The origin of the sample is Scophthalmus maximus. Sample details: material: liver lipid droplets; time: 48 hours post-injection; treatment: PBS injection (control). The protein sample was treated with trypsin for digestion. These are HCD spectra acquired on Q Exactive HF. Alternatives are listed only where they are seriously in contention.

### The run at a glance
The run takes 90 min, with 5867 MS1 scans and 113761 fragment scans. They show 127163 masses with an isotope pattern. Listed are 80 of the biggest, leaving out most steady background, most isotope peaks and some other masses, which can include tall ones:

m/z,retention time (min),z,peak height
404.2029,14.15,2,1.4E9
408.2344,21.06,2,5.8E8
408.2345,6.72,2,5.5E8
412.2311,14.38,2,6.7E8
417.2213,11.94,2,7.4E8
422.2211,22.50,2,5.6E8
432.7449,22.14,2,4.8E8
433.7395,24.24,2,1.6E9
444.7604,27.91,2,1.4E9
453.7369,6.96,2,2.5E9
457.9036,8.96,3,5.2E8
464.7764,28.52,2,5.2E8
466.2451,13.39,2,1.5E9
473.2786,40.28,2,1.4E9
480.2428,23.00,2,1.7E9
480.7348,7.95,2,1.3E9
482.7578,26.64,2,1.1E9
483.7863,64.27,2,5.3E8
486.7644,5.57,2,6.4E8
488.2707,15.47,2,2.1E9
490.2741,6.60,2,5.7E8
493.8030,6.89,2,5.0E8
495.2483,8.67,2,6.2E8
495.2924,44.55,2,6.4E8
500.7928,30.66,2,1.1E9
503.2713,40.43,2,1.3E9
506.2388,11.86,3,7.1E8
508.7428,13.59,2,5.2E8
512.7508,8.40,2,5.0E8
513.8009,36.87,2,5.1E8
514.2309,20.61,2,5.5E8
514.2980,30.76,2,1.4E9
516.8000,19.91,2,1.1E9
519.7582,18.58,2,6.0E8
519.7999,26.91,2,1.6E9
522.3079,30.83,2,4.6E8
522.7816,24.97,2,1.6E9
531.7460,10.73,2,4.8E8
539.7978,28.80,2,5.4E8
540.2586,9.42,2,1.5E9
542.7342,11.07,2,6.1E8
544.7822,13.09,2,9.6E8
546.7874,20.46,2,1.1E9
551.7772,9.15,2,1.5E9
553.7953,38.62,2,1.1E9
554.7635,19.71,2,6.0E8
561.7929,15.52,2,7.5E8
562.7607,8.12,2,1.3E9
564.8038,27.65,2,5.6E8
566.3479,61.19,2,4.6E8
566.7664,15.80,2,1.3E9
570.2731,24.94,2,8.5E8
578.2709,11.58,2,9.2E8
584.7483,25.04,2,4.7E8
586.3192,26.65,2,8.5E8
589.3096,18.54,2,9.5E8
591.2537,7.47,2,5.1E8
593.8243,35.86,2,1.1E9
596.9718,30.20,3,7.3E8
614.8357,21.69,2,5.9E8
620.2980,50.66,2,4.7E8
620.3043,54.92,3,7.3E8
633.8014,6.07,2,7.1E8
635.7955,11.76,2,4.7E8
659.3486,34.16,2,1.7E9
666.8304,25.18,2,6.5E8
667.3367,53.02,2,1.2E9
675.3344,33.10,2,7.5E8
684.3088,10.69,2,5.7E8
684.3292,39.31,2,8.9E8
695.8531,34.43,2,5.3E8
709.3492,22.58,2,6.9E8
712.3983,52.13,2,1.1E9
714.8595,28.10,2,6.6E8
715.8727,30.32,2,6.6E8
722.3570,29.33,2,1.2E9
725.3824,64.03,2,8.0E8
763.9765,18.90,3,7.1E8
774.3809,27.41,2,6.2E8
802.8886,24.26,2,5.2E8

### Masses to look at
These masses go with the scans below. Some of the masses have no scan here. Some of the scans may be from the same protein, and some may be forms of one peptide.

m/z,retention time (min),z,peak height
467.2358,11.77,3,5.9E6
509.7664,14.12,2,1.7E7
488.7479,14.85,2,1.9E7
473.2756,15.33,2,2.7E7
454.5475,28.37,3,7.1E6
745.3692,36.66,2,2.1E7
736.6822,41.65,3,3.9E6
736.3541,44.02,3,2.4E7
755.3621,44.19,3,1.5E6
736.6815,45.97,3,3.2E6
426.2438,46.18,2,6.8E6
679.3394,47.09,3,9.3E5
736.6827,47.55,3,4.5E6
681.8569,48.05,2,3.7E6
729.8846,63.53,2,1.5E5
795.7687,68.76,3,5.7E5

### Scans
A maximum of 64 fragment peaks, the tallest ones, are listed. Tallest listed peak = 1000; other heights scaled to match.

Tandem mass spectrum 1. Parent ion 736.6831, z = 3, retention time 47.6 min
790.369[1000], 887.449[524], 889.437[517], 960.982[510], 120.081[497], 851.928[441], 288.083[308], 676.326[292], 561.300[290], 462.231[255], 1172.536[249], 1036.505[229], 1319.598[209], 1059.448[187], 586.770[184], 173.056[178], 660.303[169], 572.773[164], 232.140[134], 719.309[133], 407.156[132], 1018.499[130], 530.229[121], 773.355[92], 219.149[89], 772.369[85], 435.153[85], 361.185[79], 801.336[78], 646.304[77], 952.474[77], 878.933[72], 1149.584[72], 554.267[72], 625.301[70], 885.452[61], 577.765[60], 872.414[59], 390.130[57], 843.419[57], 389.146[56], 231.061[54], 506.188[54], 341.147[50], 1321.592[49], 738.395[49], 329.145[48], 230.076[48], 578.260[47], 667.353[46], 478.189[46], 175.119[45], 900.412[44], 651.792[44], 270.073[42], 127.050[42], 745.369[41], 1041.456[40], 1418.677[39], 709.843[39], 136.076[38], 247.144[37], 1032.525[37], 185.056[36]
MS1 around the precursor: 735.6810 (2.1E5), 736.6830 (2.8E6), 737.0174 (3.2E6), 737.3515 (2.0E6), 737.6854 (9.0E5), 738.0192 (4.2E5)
Ranking: {"GN(+0.98)DFAGRPQDLFVNDVTEGR": 0.98}
Protein: Cytochrome P450 2F2-like (LOC118315599, A0A8D3CZF8)
Matched peaks: 120.081 imm F, 173.056 b2, 175.119 y1, 219.149 internal FV-CO, 230.076 internal ND, 231.061 internal N(+0.98)D, 232.140 y2, 247.144 internal FV, 270.073 b3-H2O, 288.083 b3, 329.145 internal VND, 341.147 internal PQD, 361.185 y3, 407.156 a4, 435.153 b4, 462.231 y4, 506.188 b5, 530.229 b10^2+, 561.300 y5, 577.765 b11-H2O^2+, 578.260 b11-NH3^2+, 586.770 b11^2+, 651.792 b12-NH3^2+, 660.303 b12^2+, 676.326 y6, 709.843 b13^2+, 719.309 b7, 745.369 y13^2+, 790.369 y7, 843.419 y15-NH3^2+, 851.928 y15^2+, 872.414 y8-NH3, 878.933 y16-NH3^2+, 887.449 y16^2+, 889.437 y8, 952.474 y17-NH3^2+, 960.982 y17^2+, 1018.499 y18^2+, 1036.505 y9, 1059.448 b10, 1149.584 y10, 1172.536 b11, 1319.598 b12, 1418.677 b13

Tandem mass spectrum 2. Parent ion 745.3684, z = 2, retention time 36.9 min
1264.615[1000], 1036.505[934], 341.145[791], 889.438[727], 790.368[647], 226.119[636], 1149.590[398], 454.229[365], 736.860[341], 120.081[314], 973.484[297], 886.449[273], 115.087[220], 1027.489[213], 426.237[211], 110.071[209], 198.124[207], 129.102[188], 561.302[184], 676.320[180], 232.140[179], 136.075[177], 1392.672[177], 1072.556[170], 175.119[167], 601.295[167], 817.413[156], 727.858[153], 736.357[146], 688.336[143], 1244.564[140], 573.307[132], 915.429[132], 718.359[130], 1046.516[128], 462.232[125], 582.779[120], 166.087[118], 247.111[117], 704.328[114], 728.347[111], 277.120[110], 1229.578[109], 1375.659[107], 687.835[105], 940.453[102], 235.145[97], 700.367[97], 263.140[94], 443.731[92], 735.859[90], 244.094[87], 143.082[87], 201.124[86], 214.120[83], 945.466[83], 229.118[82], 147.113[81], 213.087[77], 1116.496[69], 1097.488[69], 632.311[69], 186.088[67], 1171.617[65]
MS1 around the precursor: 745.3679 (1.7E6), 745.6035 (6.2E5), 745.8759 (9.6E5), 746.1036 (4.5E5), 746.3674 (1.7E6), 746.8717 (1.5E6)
Compared with scan 1, this peptide measures about 718.31 Da lighter. Shared peaks include that scan's y2, y4, y5, y6, y7, y8, y9 and y10. Shifted by that mass: scan 1's b10 to 341.145 (b3 here), b11 to 454.229 (b4 here), b12 to 601.295 (b5 here), b13 to 700.367 (b6 here).
Ranking: {"PQDLFVNDVTEGR": 0.99}
Protein: Cytochrome P450 2F2-like (LOC118315599, A0A8D3CZF8)
Matched peaks: 120.081 imm F, 175.119 y1, 198.124 a2, 201.124 internal VT, 214.120 internal VN, 226.119 b2, 229.118 internal DL, 232.140 y2, 244.094 internal QD, 341.145 b3, 426.237 a4, 454.229 b4, 462.232 y4, 561.302 y5, 573.307 a5, 601.295 b5, 676.320 y6, 687.835 y12-H2O^2+, 688.336 y12-H2O^2+ iso1, 700.367 b6, 736.357 p-H2O^2+, 736.860 p-NH3^2+, 790.368 y7, 889.438 y8, 1036.505 y9, 1149.590 y10, 1264.615 y11, 1375.659 y12-NH3, 1392.672 y12

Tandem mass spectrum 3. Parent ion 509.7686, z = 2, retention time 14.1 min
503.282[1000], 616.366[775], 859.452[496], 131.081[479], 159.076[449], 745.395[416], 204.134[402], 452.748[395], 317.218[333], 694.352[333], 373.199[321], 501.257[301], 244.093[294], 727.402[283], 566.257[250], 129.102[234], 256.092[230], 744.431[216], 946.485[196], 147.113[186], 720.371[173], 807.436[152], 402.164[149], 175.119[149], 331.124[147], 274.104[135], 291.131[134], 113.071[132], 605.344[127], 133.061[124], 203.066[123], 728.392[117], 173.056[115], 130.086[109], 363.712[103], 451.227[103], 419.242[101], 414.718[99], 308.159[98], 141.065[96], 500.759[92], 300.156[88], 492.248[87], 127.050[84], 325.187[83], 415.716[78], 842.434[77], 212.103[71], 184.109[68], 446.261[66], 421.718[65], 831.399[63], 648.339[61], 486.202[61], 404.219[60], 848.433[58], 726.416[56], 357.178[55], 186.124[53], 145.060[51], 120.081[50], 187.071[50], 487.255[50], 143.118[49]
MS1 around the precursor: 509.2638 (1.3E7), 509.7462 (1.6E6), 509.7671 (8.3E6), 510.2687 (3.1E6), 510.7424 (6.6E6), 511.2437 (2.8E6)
Ranking: {"NPLKDFER": 0.95}
Protein: Cytochrome P450 2F2-like (LOC118315599, A0A8D3CZF8)
Matched peaks: 120.081 imm F, 175.119 y1, 184.109 a2, 212.103 b2, 308.159 b3-NH3, 325.187 b3, 404.219 y6^2+, 451.227 y3, 452.748 y7^2+, 501.257 p-NH3^2+, 566.257 y4, 694.352 y5, 807.436 y6

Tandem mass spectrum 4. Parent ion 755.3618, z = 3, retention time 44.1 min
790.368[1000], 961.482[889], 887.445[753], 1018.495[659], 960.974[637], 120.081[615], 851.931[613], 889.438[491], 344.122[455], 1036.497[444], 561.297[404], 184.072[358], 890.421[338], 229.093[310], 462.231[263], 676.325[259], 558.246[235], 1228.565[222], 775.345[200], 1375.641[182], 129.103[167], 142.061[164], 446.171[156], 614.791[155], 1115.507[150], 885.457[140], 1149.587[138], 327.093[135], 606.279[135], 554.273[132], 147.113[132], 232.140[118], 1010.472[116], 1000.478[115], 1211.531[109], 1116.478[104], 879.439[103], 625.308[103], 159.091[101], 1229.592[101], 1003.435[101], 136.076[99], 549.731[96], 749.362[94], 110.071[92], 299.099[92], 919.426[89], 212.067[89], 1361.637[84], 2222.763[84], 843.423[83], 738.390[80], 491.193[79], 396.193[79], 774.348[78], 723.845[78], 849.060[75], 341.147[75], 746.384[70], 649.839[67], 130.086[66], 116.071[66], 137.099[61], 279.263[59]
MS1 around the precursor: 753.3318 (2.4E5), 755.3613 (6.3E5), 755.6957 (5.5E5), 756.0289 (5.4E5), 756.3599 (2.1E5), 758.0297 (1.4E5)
Ranking: {"(+57.02)-GNDFAGRPQDLFVNDVTEGR": 0.45}
Protein: Cytochrome P450 2F2-like (LOC118315599, A0A8D3CZF8), if the peptide is right
Matched peaks: 120.081 imm F, 212.067 b2-NH3, 229.093 b2, 232.140 y2, 327.093 b3-NH3, 341.147 internal PQD, 344.122 b3, 462.231 y4, 491.193 b4, 549.731 b10-NH3^2+, 558.246 b10^2+, 561.297 y5, 606.279 b11-NH3^2+, 614.791 b11^2+, 676.325 y6, 749.362 p-H2O^3+, 775.345 b7, 790.368 y7, 843.423 y15-NH3^2+, 851.931 y15^2+, 887.445 y16^2+, 889.438 y8, 960.974 y17^2+, 961.482 y17^2+ iso1, 1018.495 y18^2+, 1036.497 y9, 1149.587 y10, 1211.531 b11-NH3, 1228.565 b11, 1375.641 b12

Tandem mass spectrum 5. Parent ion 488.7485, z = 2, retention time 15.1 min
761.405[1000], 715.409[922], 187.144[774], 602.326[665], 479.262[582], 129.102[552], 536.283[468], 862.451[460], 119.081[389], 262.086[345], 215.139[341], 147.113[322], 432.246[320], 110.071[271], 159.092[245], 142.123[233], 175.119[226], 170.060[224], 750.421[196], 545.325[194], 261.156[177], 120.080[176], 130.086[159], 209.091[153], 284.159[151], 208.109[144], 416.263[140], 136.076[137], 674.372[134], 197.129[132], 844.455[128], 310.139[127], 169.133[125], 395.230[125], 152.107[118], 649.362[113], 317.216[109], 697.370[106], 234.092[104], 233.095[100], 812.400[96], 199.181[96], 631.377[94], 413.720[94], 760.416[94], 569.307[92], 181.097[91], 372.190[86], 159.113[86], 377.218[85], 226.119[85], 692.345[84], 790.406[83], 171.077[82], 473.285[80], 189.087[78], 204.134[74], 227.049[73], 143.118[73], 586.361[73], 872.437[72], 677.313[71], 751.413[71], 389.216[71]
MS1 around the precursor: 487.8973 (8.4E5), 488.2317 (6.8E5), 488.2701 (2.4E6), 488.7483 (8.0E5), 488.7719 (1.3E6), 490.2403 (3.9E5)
Ranking: {"TC(+57.02)LGEGLAR": 0.95}
Protein: a variant or close relative of Cytochrome P450 2F2-like (LOC118315599, A0A8D3CZF8)
Matched peaks: 175.119 y1, 234.092 a2, 262.086 b2, 416.263 y4, 602.326 y6, 715.409 y7

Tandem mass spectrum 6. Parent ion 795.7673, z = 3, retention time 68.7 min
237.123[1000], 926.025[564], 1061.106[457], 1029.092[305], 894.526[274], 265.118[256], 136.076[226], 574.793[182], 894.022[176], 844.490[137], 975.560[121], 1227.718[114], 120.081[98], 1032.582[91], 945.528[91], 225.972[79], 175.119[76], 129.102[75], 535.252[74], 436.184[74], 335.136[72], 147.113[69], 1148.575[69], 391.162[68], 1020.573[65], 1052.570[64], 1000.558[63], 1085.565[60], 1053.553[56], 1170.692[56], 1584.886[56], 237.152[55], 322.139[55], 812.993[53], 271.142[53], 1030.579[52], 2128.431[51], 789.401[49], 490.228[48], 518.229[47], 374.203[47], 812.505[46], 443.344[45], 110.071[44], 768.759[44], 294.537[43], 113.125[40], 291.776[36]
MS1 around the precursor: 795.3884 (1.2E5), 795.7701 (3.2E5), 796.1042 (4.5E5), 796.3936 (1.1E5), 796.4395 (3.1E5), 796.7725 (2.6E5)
Ranking: {"TYGNVYSLFLGPKPVVIVSGM(+15.99)K": 0.90}
Protein: Cytochrome P450 2F2-like (LOC118315599, A0A8D3CZF8)
Matched peaks: 120.081 imm F, 129.102 y1-H2O, 136.076 imm Y, 147.113 y1, 237.123 a2, 265.118 b2, 271.142 internal GNV, 322.139 b3, 335.136 internal YGN, 374.203 y4-CH4SO, 391.162 internal VSGM(+15.99), 436.184 b4, 518.229 b5-NH3, 535.252 b5, 844.490 y16^2+, 894.022 y17-CH4SO^2+, 894.526 y17-CH4SO^2+ iso1, 926.025 y17^2+, 975.560 y18^2+, 1029.092 y20-CH4SO^2+, 1032.582 y19^2+, 1052.570 y20-NH3^2+, 1061.106 y20^2+, 1170.692 y11, 1227.718 y12

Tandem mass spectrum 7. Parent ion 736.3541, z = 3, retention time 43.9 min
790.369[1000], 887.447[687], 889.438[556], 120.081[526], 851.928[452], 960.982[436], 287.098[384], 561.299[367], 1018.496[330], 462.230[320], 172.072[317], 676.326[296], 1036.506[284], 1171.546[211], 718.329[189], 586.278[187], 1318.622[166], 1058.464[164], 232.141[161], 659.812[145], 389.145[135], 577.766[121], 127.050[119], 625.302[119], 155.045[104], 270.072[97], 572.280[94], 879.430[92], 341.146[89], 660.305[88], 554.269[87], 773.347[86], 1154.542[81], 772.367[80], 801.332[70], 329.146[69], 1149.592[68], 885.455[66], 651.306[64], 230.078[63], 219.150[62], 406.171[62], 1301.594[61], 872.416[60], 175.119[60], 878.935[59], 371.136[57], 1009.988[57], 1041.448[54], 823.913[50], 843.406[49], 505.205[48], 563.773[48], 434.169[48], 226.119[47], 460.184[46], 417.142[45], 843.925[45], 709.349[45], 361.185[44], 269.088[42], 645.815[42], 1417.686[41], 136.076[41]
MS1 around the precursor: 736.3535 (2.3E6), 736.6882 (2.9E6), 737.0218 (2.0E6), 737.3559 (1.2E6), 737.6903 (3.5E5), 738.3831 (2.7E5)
Compared with scan 1, the neutral mass is about 0.99 Da lighter. Recurring here: that scan's y7, y8, y9, y10, y15^2+, y16^2+, y17^2+ and y18^2+. Moved by the same mass: scan 1's b2 to 172.072, b3 to 287.098, b4 to 434.169, b5 to 505.205, b7 to 718.329.
Ranking: {"GNDFAGRPQDLFVNDVTEGR": 0.99}
Protein: Cytochrome P450 2F2-like (LOC118315599, A0A8D3CZF8)
Matched peaks: 120.081 imm F, 155.045 b2-NH3, 172.072 b2, 175.119 y1, 226.119 internal PQ, 230.078 internal ND, 232.141 y2, 269.088 b3-H2O, 270.072 b3-NH3, 287.098 b3, 329.146 internal VND, 341.146 internal PQD, 361.185 y3, 406.171 a4, 417.142 b4-NH3, 434.169 b4, 462.230 y4, 505.205 b5, 561.299 y5, 577.766 b11-NH3^2+, 586.278 b11^2+, 659.812 b12^2+, 676.326 y6, 709.349 b13^2+, 718.329 b7, 773.347 y7-NH3, 790.369 y7, 851.928 y15^2+, 872.416 y8-NH3, 878.935 y16-NH3^2+, 879.430 y16-NH3^2+ iso1, 887.447 y16^2+, 889.438 y8, 960.982 y17^2+, 1009.988 y18-NH3^2+, 1018.496 y18^2+, 1036.506 y9, 1041.448 b10-NH3, 1058.464 b10, 1149.592 y10, 1171.546 b11, 1301.594 b12-NH3, 1318.622 b12, 1417.686 b13

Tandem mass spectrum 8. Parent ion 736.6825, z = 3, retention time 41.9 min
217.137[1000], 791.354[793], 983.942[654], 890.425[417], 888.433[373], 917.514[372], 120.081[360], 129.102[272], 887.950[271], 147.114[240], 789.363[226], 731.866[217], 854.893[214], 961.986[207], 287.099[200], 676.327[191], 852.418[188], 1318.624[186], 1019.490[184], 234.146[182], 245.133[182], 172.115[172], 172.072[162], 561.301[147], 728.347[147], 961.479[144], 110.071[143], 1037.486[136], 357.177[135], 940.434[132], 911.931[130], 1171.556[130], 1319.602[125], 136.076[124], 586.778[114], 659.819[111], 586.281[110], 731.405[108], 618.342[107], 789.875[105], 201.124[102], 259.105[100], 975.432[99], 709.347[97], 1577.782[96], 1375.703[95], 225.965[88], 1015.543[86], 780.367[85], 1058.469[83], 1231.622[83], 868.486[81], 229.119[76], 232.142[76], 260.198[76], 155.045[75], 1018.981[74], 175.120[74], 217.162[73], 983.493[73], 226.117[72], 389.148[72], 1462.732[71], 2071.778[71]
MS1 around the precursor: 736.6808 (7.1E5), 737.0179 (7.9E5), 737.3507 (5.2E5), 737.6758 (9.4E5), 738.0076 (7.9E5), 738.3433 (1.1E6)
Same precursor as scan 1, but 6 min earlier. A modification may sit on another residue here, which would move the fragments between the two sites. Recurring here: that scan's y1, y2, y5 and y6.
Ranking: {"GNDFAGRPQDLFVN(+0.98)DVTEGR": 0.99}
Protein: Cytochrome P450 2F2-like (LOC118315599, A0A8D3CZF8)
Matched peaks: 120.081 imm F, 155.045 b2-NH3, 172.072 b2, 175.120 y1, 232.142 y2, 259.105 a3, 287.099 b3, 357.177 internal QDL, 561.301 y5, 586.281 b11^2+, 586.778 b11^2+ iso1, 659.819 b12^2+, 676.327 y6, 709.347 b13^2+, 791.354 y7, 852.418 y15^2+, 887.950 y16^2+, 890.425 y8, 961.479 y17^2+, 961.986 y17^2+ iso1, 1018.981 y18^2+, 1019.490 y9-H2O, 1037.486 y9, 1058.469 b10, 1171.556 b11, 1318.624 b12

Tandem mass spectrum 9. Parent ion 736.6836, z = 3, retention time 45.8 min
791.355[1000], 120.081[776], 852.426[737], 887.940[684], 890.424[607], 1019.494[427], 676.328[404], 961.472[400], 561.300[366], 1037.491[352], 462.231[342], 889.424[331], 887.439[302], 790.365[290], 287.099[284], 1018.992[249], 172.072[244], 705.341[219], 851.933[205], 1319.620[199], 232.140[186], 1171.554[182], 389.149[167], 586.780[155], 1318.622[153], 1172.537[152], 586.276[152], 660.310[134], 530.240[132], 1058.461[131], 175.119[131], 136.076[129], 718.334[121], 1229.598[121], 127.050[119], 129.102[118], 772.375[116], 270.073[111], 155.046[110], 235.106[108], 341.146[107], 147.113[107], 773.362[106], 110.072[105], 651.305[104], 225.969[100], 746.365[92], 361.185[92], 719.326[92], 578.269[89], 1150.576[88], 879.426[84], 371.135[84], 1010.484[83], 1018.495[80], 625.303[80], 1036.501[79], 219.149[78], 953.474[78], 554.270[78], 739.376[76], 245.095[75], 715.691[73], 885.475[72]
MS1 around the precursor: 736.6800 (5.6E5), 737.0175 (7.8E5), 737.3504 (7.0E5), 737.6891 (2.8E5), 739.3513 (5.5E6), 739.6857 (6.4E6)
Same precursor as scan 1, but 2 min earlier. A modification may sit on another residue here, which would move the fragments between the two sites. Shared peaks include that scan's y1, y2, y3, y4, y5 and y6.
Ranking: {"GNDFAGRPQDLFVN(+0.98)DVTEGR": 0.99}
Protein: Cytochrome P450 2F2-like (LOC118315599, A0A8D3CZF8)
Matched peaks: 120.081 imm F, 155.046 b2-NH3, 172.072 b2, 175.119 y1, 232.140 y2, 270.073 b3-NH3, 287.099 b3, 341.146 internal PQD, 361.185 y3, 462.231 y4, 561.300 y5, 586.276 b11^2+, 586.780 b11^2+ iso1, 651.305 b12-NH3^2+, 676.328 y6, 718.334 b7, 791.355 y7, 852.426 y15^2+, 879.426 y16-NH3^2+, 887.940 y16^2+, 890.424 y8, 961.472 y17^2+, 1010.484 y18-NH3^2+, 1018.992 y18^2+, 1019.494 y18^2+ iso1, 1037.491 y9, 1058.461 b10, 1150.576 y10, 1171.554 b11, 1318.622 b12, 1319.620 b12 iso1

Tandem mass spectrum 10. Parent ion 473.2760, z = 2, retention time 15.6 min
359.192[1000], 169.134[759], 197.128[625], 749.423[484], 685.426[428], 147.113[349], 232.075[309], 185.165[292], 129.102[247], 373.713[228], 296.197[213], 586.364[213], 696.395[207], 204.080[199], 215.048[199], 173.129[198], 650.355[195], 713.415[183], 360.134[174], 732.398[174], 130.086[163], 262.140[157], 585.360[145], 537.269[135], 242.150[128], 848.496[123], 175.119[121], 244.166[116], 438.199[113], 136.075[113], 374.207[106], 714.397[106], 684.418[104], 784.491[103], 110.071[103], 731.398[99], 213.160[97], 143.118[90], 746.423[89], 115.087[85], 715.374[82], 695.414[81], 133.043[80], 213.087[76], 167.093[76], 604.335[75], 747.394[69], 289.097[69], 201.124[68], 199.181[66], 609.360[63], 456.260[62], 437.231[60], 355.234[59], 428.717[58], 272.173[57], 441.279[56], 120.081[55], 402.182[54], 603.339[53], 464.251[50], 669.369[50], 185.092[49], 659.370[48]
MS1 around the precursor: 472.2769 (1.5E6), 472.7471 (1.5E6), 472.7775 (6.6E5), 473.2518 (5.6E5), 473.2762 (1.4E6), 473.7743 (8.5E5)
Ranking: {"PVVIVSGM(+15.99)K": 0.99}
Protein: Cytochrome P450 2F2-like (LOC118315599, A0A8D3CZF8)
Matched peaks: 129.102 y1-H2O, 130.086 y1-NH3, 147.113 y1, 169.134 a2, 197.128 b2, 296.197 b3, 438.199 y4, 441.279 p-CH4SO^2+, 537.269 y5, 650.355 y6, 685.426 y7-CH4SO, 732.398 y7-NH3, 749.423 y7, 784.491 y8-CH4SO, 848.496 y8

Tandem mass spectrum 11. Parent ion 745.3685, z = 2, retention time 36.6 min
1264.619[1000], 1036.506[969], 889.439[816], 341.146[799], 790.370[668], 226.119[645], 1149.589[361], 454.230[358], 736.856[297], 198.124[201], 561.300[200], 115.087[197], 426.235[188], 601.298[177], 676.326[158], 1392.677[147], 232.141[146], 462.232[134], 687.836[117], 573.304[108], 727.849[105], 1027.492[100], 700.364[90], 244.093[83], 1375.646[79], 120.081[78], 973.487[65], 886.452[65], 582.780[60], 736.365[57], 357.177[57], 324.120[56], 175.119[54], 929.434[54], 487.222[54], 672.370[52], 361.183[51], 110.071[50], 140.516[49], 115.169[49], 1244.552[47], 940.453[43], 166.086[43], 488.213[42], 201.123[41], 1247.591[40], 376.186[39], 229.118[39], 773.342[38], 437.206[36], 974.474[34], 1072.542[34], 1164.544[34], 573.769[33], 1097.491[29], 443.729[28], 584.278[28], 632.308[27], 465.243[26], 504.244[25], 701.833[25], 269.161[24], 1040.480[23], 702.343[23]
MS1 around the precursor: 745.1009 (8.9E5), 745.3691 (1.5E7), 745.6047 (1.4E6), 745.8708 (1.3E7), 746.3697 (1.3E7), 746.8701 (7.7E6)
The same precursor as scan 2 and at about the same time. Recurring here: scan 2's y5, y6, y7, y8, y9, y10, y11 and y12.
Ranking: {"PQDLFVNDVTEGR": 0.99}
Protein: Cytochrome P450 2F2-like (LOC118315599, A0A8D3CZF8)
Matched peaks: 120.081 imm F, 175.119 y1, 198.124 a2, 201.123 internal VT, 226.119 b2, 229.118 internal DL, 232.141 y2, 244.093 internal QD, 324.120 b3-NH3, 341.146 b3, 357.177 internal QDL, 361.183 y3, 376.186 internal DLF, 426.235 a4, 437.206 b4-NH3, 454.230 b4, 462.232 y4, 504.244 internal QDLF, 561.300 y5, 573.304 a5, 584.278 b5-NH3, 601.298 b5, 672.370 a6, 676.326 y6, 687.836 y12-H2O^2+, 700.364 b6, 736.365 p-H2O^2+, 736.856 p-NH3^2+, 773.342 y7-NH3, 790.370 y7, 889.439 y8, 929.434 b8, 1036.506 y9, 1149.589 y10, 1247.591 y11-NH3, 1264.619 y11, 1375.646 y12-NH3, 1392.677 y12

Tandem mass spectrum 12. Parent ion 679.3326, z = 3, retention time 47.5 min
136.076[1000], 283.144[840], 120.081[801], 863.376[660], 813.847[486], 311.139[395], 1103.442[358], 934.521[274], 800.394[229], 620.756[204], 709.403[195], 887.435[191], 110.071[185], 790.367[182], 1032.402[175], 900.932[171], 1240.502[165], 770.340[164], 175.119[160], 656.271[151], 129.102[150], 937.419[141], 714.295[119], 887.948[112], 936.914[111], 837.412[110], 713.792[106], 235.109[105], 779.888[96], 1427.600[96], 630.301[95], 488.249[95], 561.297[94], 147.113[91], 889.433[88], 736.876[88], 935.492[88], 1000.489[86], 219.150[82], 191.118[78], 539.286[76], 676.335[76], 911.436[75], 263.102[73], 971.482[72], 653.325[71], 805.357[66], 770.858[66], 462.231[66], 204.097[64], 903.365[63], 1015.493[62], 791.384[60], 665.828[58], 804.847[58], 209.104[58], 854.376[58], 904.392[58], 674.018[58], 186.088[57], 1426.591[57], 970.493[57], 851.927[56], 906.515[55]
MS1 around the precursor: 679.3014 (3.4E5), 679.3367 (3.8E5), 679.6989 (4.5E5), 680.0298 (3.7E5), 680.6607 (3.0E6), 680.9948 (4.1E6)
Relative to scan 7, the neutral mass is about 171.06 Da lighter. Shared peaks include scan 7's y1, y4, y5, y7, y8, y15^2+ and y16^2+. Moved by the same mass: that scan's b4 to 263.102 (b2 here), b11 to 1000.489 (b9 here).
Ranking: {"DFAGRPQDLFVNDVTEGR": 0.98}
Protein: Cytochrome P450 2F2-like (LOC118315599, A0A8D3CZF8)
Matched peaks: 120.081 imm F, 175.119 y1, 235.109 a2, 263.102 b2, 462.231 y4, 561.297 y5, 790.367 y7, 851.927 y15^2+, 887.435 y16^2+, 889.433 y8, 1000.489 b9

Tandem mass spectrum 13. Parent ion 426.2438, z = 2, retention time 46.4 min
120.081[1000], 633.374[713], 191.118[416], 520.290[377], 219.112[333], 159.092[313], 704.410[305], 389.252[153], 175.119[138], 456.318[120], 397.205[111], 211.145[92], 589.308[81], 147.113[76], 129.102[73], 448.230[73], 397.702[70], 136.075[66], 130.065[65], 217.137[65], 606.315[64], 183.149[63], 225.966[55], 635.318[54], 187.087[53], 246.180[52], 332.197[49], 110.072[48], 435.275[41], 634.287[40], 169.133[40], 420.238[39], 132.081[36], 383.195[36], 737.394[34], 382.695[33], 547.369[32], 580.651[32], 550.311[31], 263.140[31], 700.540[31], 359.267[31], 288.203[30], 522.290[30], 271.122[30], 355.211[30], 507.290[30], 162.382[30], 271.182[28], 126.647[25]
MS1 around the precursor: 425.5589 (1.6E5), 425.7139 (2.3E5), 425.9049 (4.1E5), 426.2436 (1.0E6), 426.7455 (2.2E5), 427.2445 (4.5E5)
Ranking: {"FALMTLR": 0.99}
Protein: Cytochrome P450 2F2-like (LOC118315599, A0A8D3CZF8)
Matched peaks: 120.081 imm F, 175.119 y1, 191.118 a2, 219.112 b2, 288.203 y2, 332.197 b3, 389.252 y3, 520.290 y4, 633.374 y5, 704.410 y6

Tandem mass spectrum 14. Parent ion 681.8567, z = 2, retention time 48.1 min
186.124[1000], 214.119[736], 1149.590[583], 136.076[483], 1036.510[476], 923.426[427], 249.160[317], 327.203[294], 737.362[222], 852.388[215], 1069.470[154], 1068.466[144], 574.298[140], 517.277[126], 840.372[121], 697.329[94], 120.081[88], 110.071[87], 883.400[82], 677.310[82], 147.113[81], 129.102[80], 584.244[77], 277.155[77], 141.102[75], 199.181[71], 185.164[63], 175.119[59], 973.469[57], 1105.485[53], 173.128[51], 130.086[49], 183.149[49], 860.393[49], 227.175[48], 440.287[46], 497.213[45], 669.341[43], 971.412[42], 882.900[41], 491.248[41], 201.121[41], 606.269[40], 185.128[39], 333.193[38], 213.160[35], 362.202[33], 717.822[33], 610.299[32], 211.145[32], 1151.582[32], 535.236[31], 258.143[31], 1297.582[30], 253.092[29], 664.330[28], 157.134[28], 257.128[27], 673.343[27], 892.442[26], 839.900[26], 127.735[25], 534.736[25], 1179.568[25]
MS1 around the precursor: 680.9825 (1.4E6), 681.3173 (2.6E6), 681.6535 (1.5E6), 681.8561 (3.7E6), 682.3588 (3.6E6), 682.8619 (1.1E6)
Ranking: {"(+57.02)-GVILADYGPSWK": 0.65}
Protein: Cytochrome P450 2F2-like (LOC118315599, A0A8D3CZF8), if the peptide is right
Matched peaks: 129.102 y1-H2O, 130.086 y1-NH3, 136.076 imm Y, 147.113 y1, 157.134 internal LA-CO, 185.128 internal LA, 185.164 internal VI-CO, 186.124 a2, 199.181 internal IL-CO, 213.160 internal VI, 214.119 b2, 227.175 internal IL, 327.203 b3, 333.193 y2, 440.287 b4, 517.277 y4, 574.298 y5, 673.343 p-NH3^2+, 737.362 y6, 852.388 y7, 923.426 y8, 1036.510 y9, 1149.590 y10

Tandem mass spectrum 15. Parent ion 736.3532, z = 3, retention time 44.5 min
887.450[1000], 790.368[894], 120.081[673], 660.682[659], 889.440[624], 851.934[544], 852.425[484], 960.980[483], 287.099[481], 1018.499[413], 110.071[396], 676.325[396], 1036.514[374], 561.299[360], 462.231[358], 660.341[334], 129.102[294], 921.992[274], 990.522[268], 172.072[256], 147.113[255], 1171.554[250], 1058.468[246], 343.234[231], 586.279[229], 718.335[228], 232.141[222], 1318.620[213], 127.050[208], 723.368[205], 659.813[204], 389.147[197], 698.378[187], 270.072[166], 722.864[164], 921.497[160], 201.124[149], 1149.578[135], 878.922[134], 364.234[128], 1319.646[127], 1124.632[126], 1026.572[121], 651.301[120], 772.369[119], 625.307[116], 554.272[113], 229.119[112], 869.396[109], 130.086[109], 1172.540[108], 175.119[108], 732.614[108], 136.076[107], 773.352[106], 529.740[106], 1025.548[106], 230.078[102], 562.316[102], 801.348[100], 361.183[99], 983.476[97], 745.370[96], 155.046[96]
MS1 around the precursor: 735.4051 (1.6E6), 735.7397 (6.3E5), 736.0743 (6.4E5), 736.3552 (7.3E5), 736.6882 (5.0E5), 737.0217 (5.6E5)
Same precursor as scan 7. The peaks in common include that scan's y6, y7, y8, y9, y15^2+, y16^2+, y17^2+ and y18^2+.
Ranking: {"GNDFAGRPQDLFVNDVTEGR": 0.99}
Protein: Cytochrome P450 2F2-like (LOC118315599, A0A8D3CZF8)
Matched peaks: 120.081 imm F, 155.046 b2-NH3, 172.072 b2, 175.119 y1, 201.124 internal VT, 229.119 internal DL, 230.078 internal ND, 232.141 y2, 270.072 b3-NH3, 287.099 b3, 361.183 y3, 462.231 y4, 529.740 b10^2+, 561.299 y5, 586.279 b11^2+, 651.301 b12-NH3^2+, 659.813 b12^2+, 676.325 y6, 718.335 b7, 745.370 y13^2+, 773.352 y7-NH3, 790.368 y7, 851.934 y15^2+, 887.450 y16^2+, 889.440 y8, 960.980 y17^2+, 1018.499 y18^2+, 1036.514 y9, 1058.468 b10, 1171.554 b11, 1318.620 b12

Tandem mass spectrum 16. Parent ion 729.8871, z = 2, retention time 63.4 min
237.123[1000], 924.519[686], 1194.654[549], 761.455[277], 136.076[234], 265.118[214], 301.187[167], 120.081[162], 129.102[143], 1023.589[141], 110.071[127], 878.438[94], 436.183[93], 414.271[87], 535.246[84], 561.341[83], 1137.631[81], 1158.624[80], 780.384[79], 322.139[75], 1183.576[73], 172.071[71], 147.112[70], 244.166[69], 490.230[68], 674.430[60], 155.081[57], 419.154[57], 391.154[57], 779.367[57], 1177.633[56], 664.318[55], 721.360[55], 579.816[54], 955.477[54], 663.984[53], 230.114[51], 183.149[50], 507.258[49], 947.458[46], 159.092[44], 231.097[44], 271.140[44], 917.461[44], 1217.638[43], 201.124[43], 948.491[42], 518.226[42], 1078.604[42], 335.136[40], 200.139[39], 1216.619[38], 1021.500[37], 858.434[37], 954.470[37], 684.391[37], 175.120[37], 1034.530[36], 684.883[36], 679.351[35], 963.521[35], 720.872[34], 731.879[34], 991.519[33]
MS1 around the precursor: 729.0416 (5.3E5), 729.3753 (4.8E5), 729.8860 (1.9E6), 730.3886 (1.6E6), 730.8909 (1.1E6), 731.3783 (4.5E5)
Against scan 6, the neutral mass is about 926.52 Da lighter. Shared peaks include that scan's b2, b3, b4, b5 and y1. Moved by the same mass: that scan's y11 to 244.166 (y2 here).
Ranking: {"TYGNVYSLFLGPK": 0.99}
Protein: Cytochrome P450 2F2-like (LOC118315599, A0A8D3CZF8)
Matched peaks: 120.081 imm F, 129.102 y1-H2O, 136.076 imm Y, 147.112 y1, 155.081 internal GP, 172.071 internal GN, 201.124 internal SL, 237.123 a2, 244.166 y2, 265.118 b2, 271.140 internal GNV, 301.187 y3, 322.139 b3, 335.136 internal YGN, 414.271 y4, 419.154 b4-NH3, 436.183 b4, 507.258 a5, 518.226 b5-NH3, 535.246 b5, 561.341 y5, 674.430 y6, 761.455 y7, 924.519 y8, 1023.589 y9, 1137.631 y10, 1177.633 y11-NH3, 1194.654 y11

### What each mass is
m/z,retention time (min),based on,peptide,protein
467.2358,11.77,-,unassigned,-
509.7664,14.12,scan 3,NPLKDFER,Cytochrome P450 2F2-like (A0A8D3CZF8)
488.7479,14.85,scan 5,TC(+57.02)LGEGLAR,a variant or close relative of Cytochrome P450 2F2-like (A0A8D3CZF8)
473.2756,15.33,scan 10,PVVIVSGM(+15.99)K,Cytochrome P450 2F2-like (A0A8D3CZF8)
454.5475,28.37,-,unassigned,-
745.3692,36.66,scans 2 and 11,PQDLFVNDVTEGR,Cytochrome P450 2F2-like (A0A8D3CZF8)
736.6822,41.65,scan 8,GNDFAGRPQDLFVN(+0.98)DVTEGR,Cytochrome P450 2F2-like (A0A8D3CZF8)
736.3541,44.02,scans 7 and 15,GNDFAGRPQDLFVNDVTEGR,Cytochrome P450 2F2-like (A0A8D3CZF8)
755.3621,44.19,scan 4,(+57.02)-GNDFAGRPQDLFVNDVTEGR (only a guess),"Cytochrome P450 2F2-like (A0A8D3CZF8), if the peptide is right"
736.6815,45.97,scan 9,GNDFAGRPQDLFVN(+0.98)DVTEGR,Cytochrome P450 2F2-like (A0A8D3CZF8)
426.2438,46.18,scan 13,FALMTLR,Cytochrome P450 2F2-like (A0A8D3CZF8)
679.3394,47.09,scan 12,DFAGRPQDLFVNDVTEGR,Cytochrome P450 2F2-like (A0A8D3CZF8)
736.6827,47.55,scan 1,GN(+0.98)DFAGRPQDLFVNDVTEGR,Cytochrome P450 2F2-like (A0A8D3CZF8)
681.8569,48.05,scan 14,(+57.02)-GVILADYGPSWK (uncertain),"Cytochrome P450 2F2-like (A0A8D3CZF8), if the peptide is right"
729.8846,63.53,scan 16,TYGNVYSLFLGPK,Cytochrome P450 2F2-like (A0A8D3CZF8)
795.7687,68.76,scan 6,TYGNVYSLFLGPKPVVIVSGM(+15.99)K,Cytochrome P450 2F2-like (A0A8D3CZF8)

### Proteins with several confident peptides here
- Scans 1, 2, 3, 5, 6, 7, 8, 9, 10, 11, 12, 13, 15 and 16: 9 peptides of Cytochrome P450 2F2-like (LOC118315599, A0A8D3CZF8) or of its close relatives. Scans 4 and 14 may belong here too.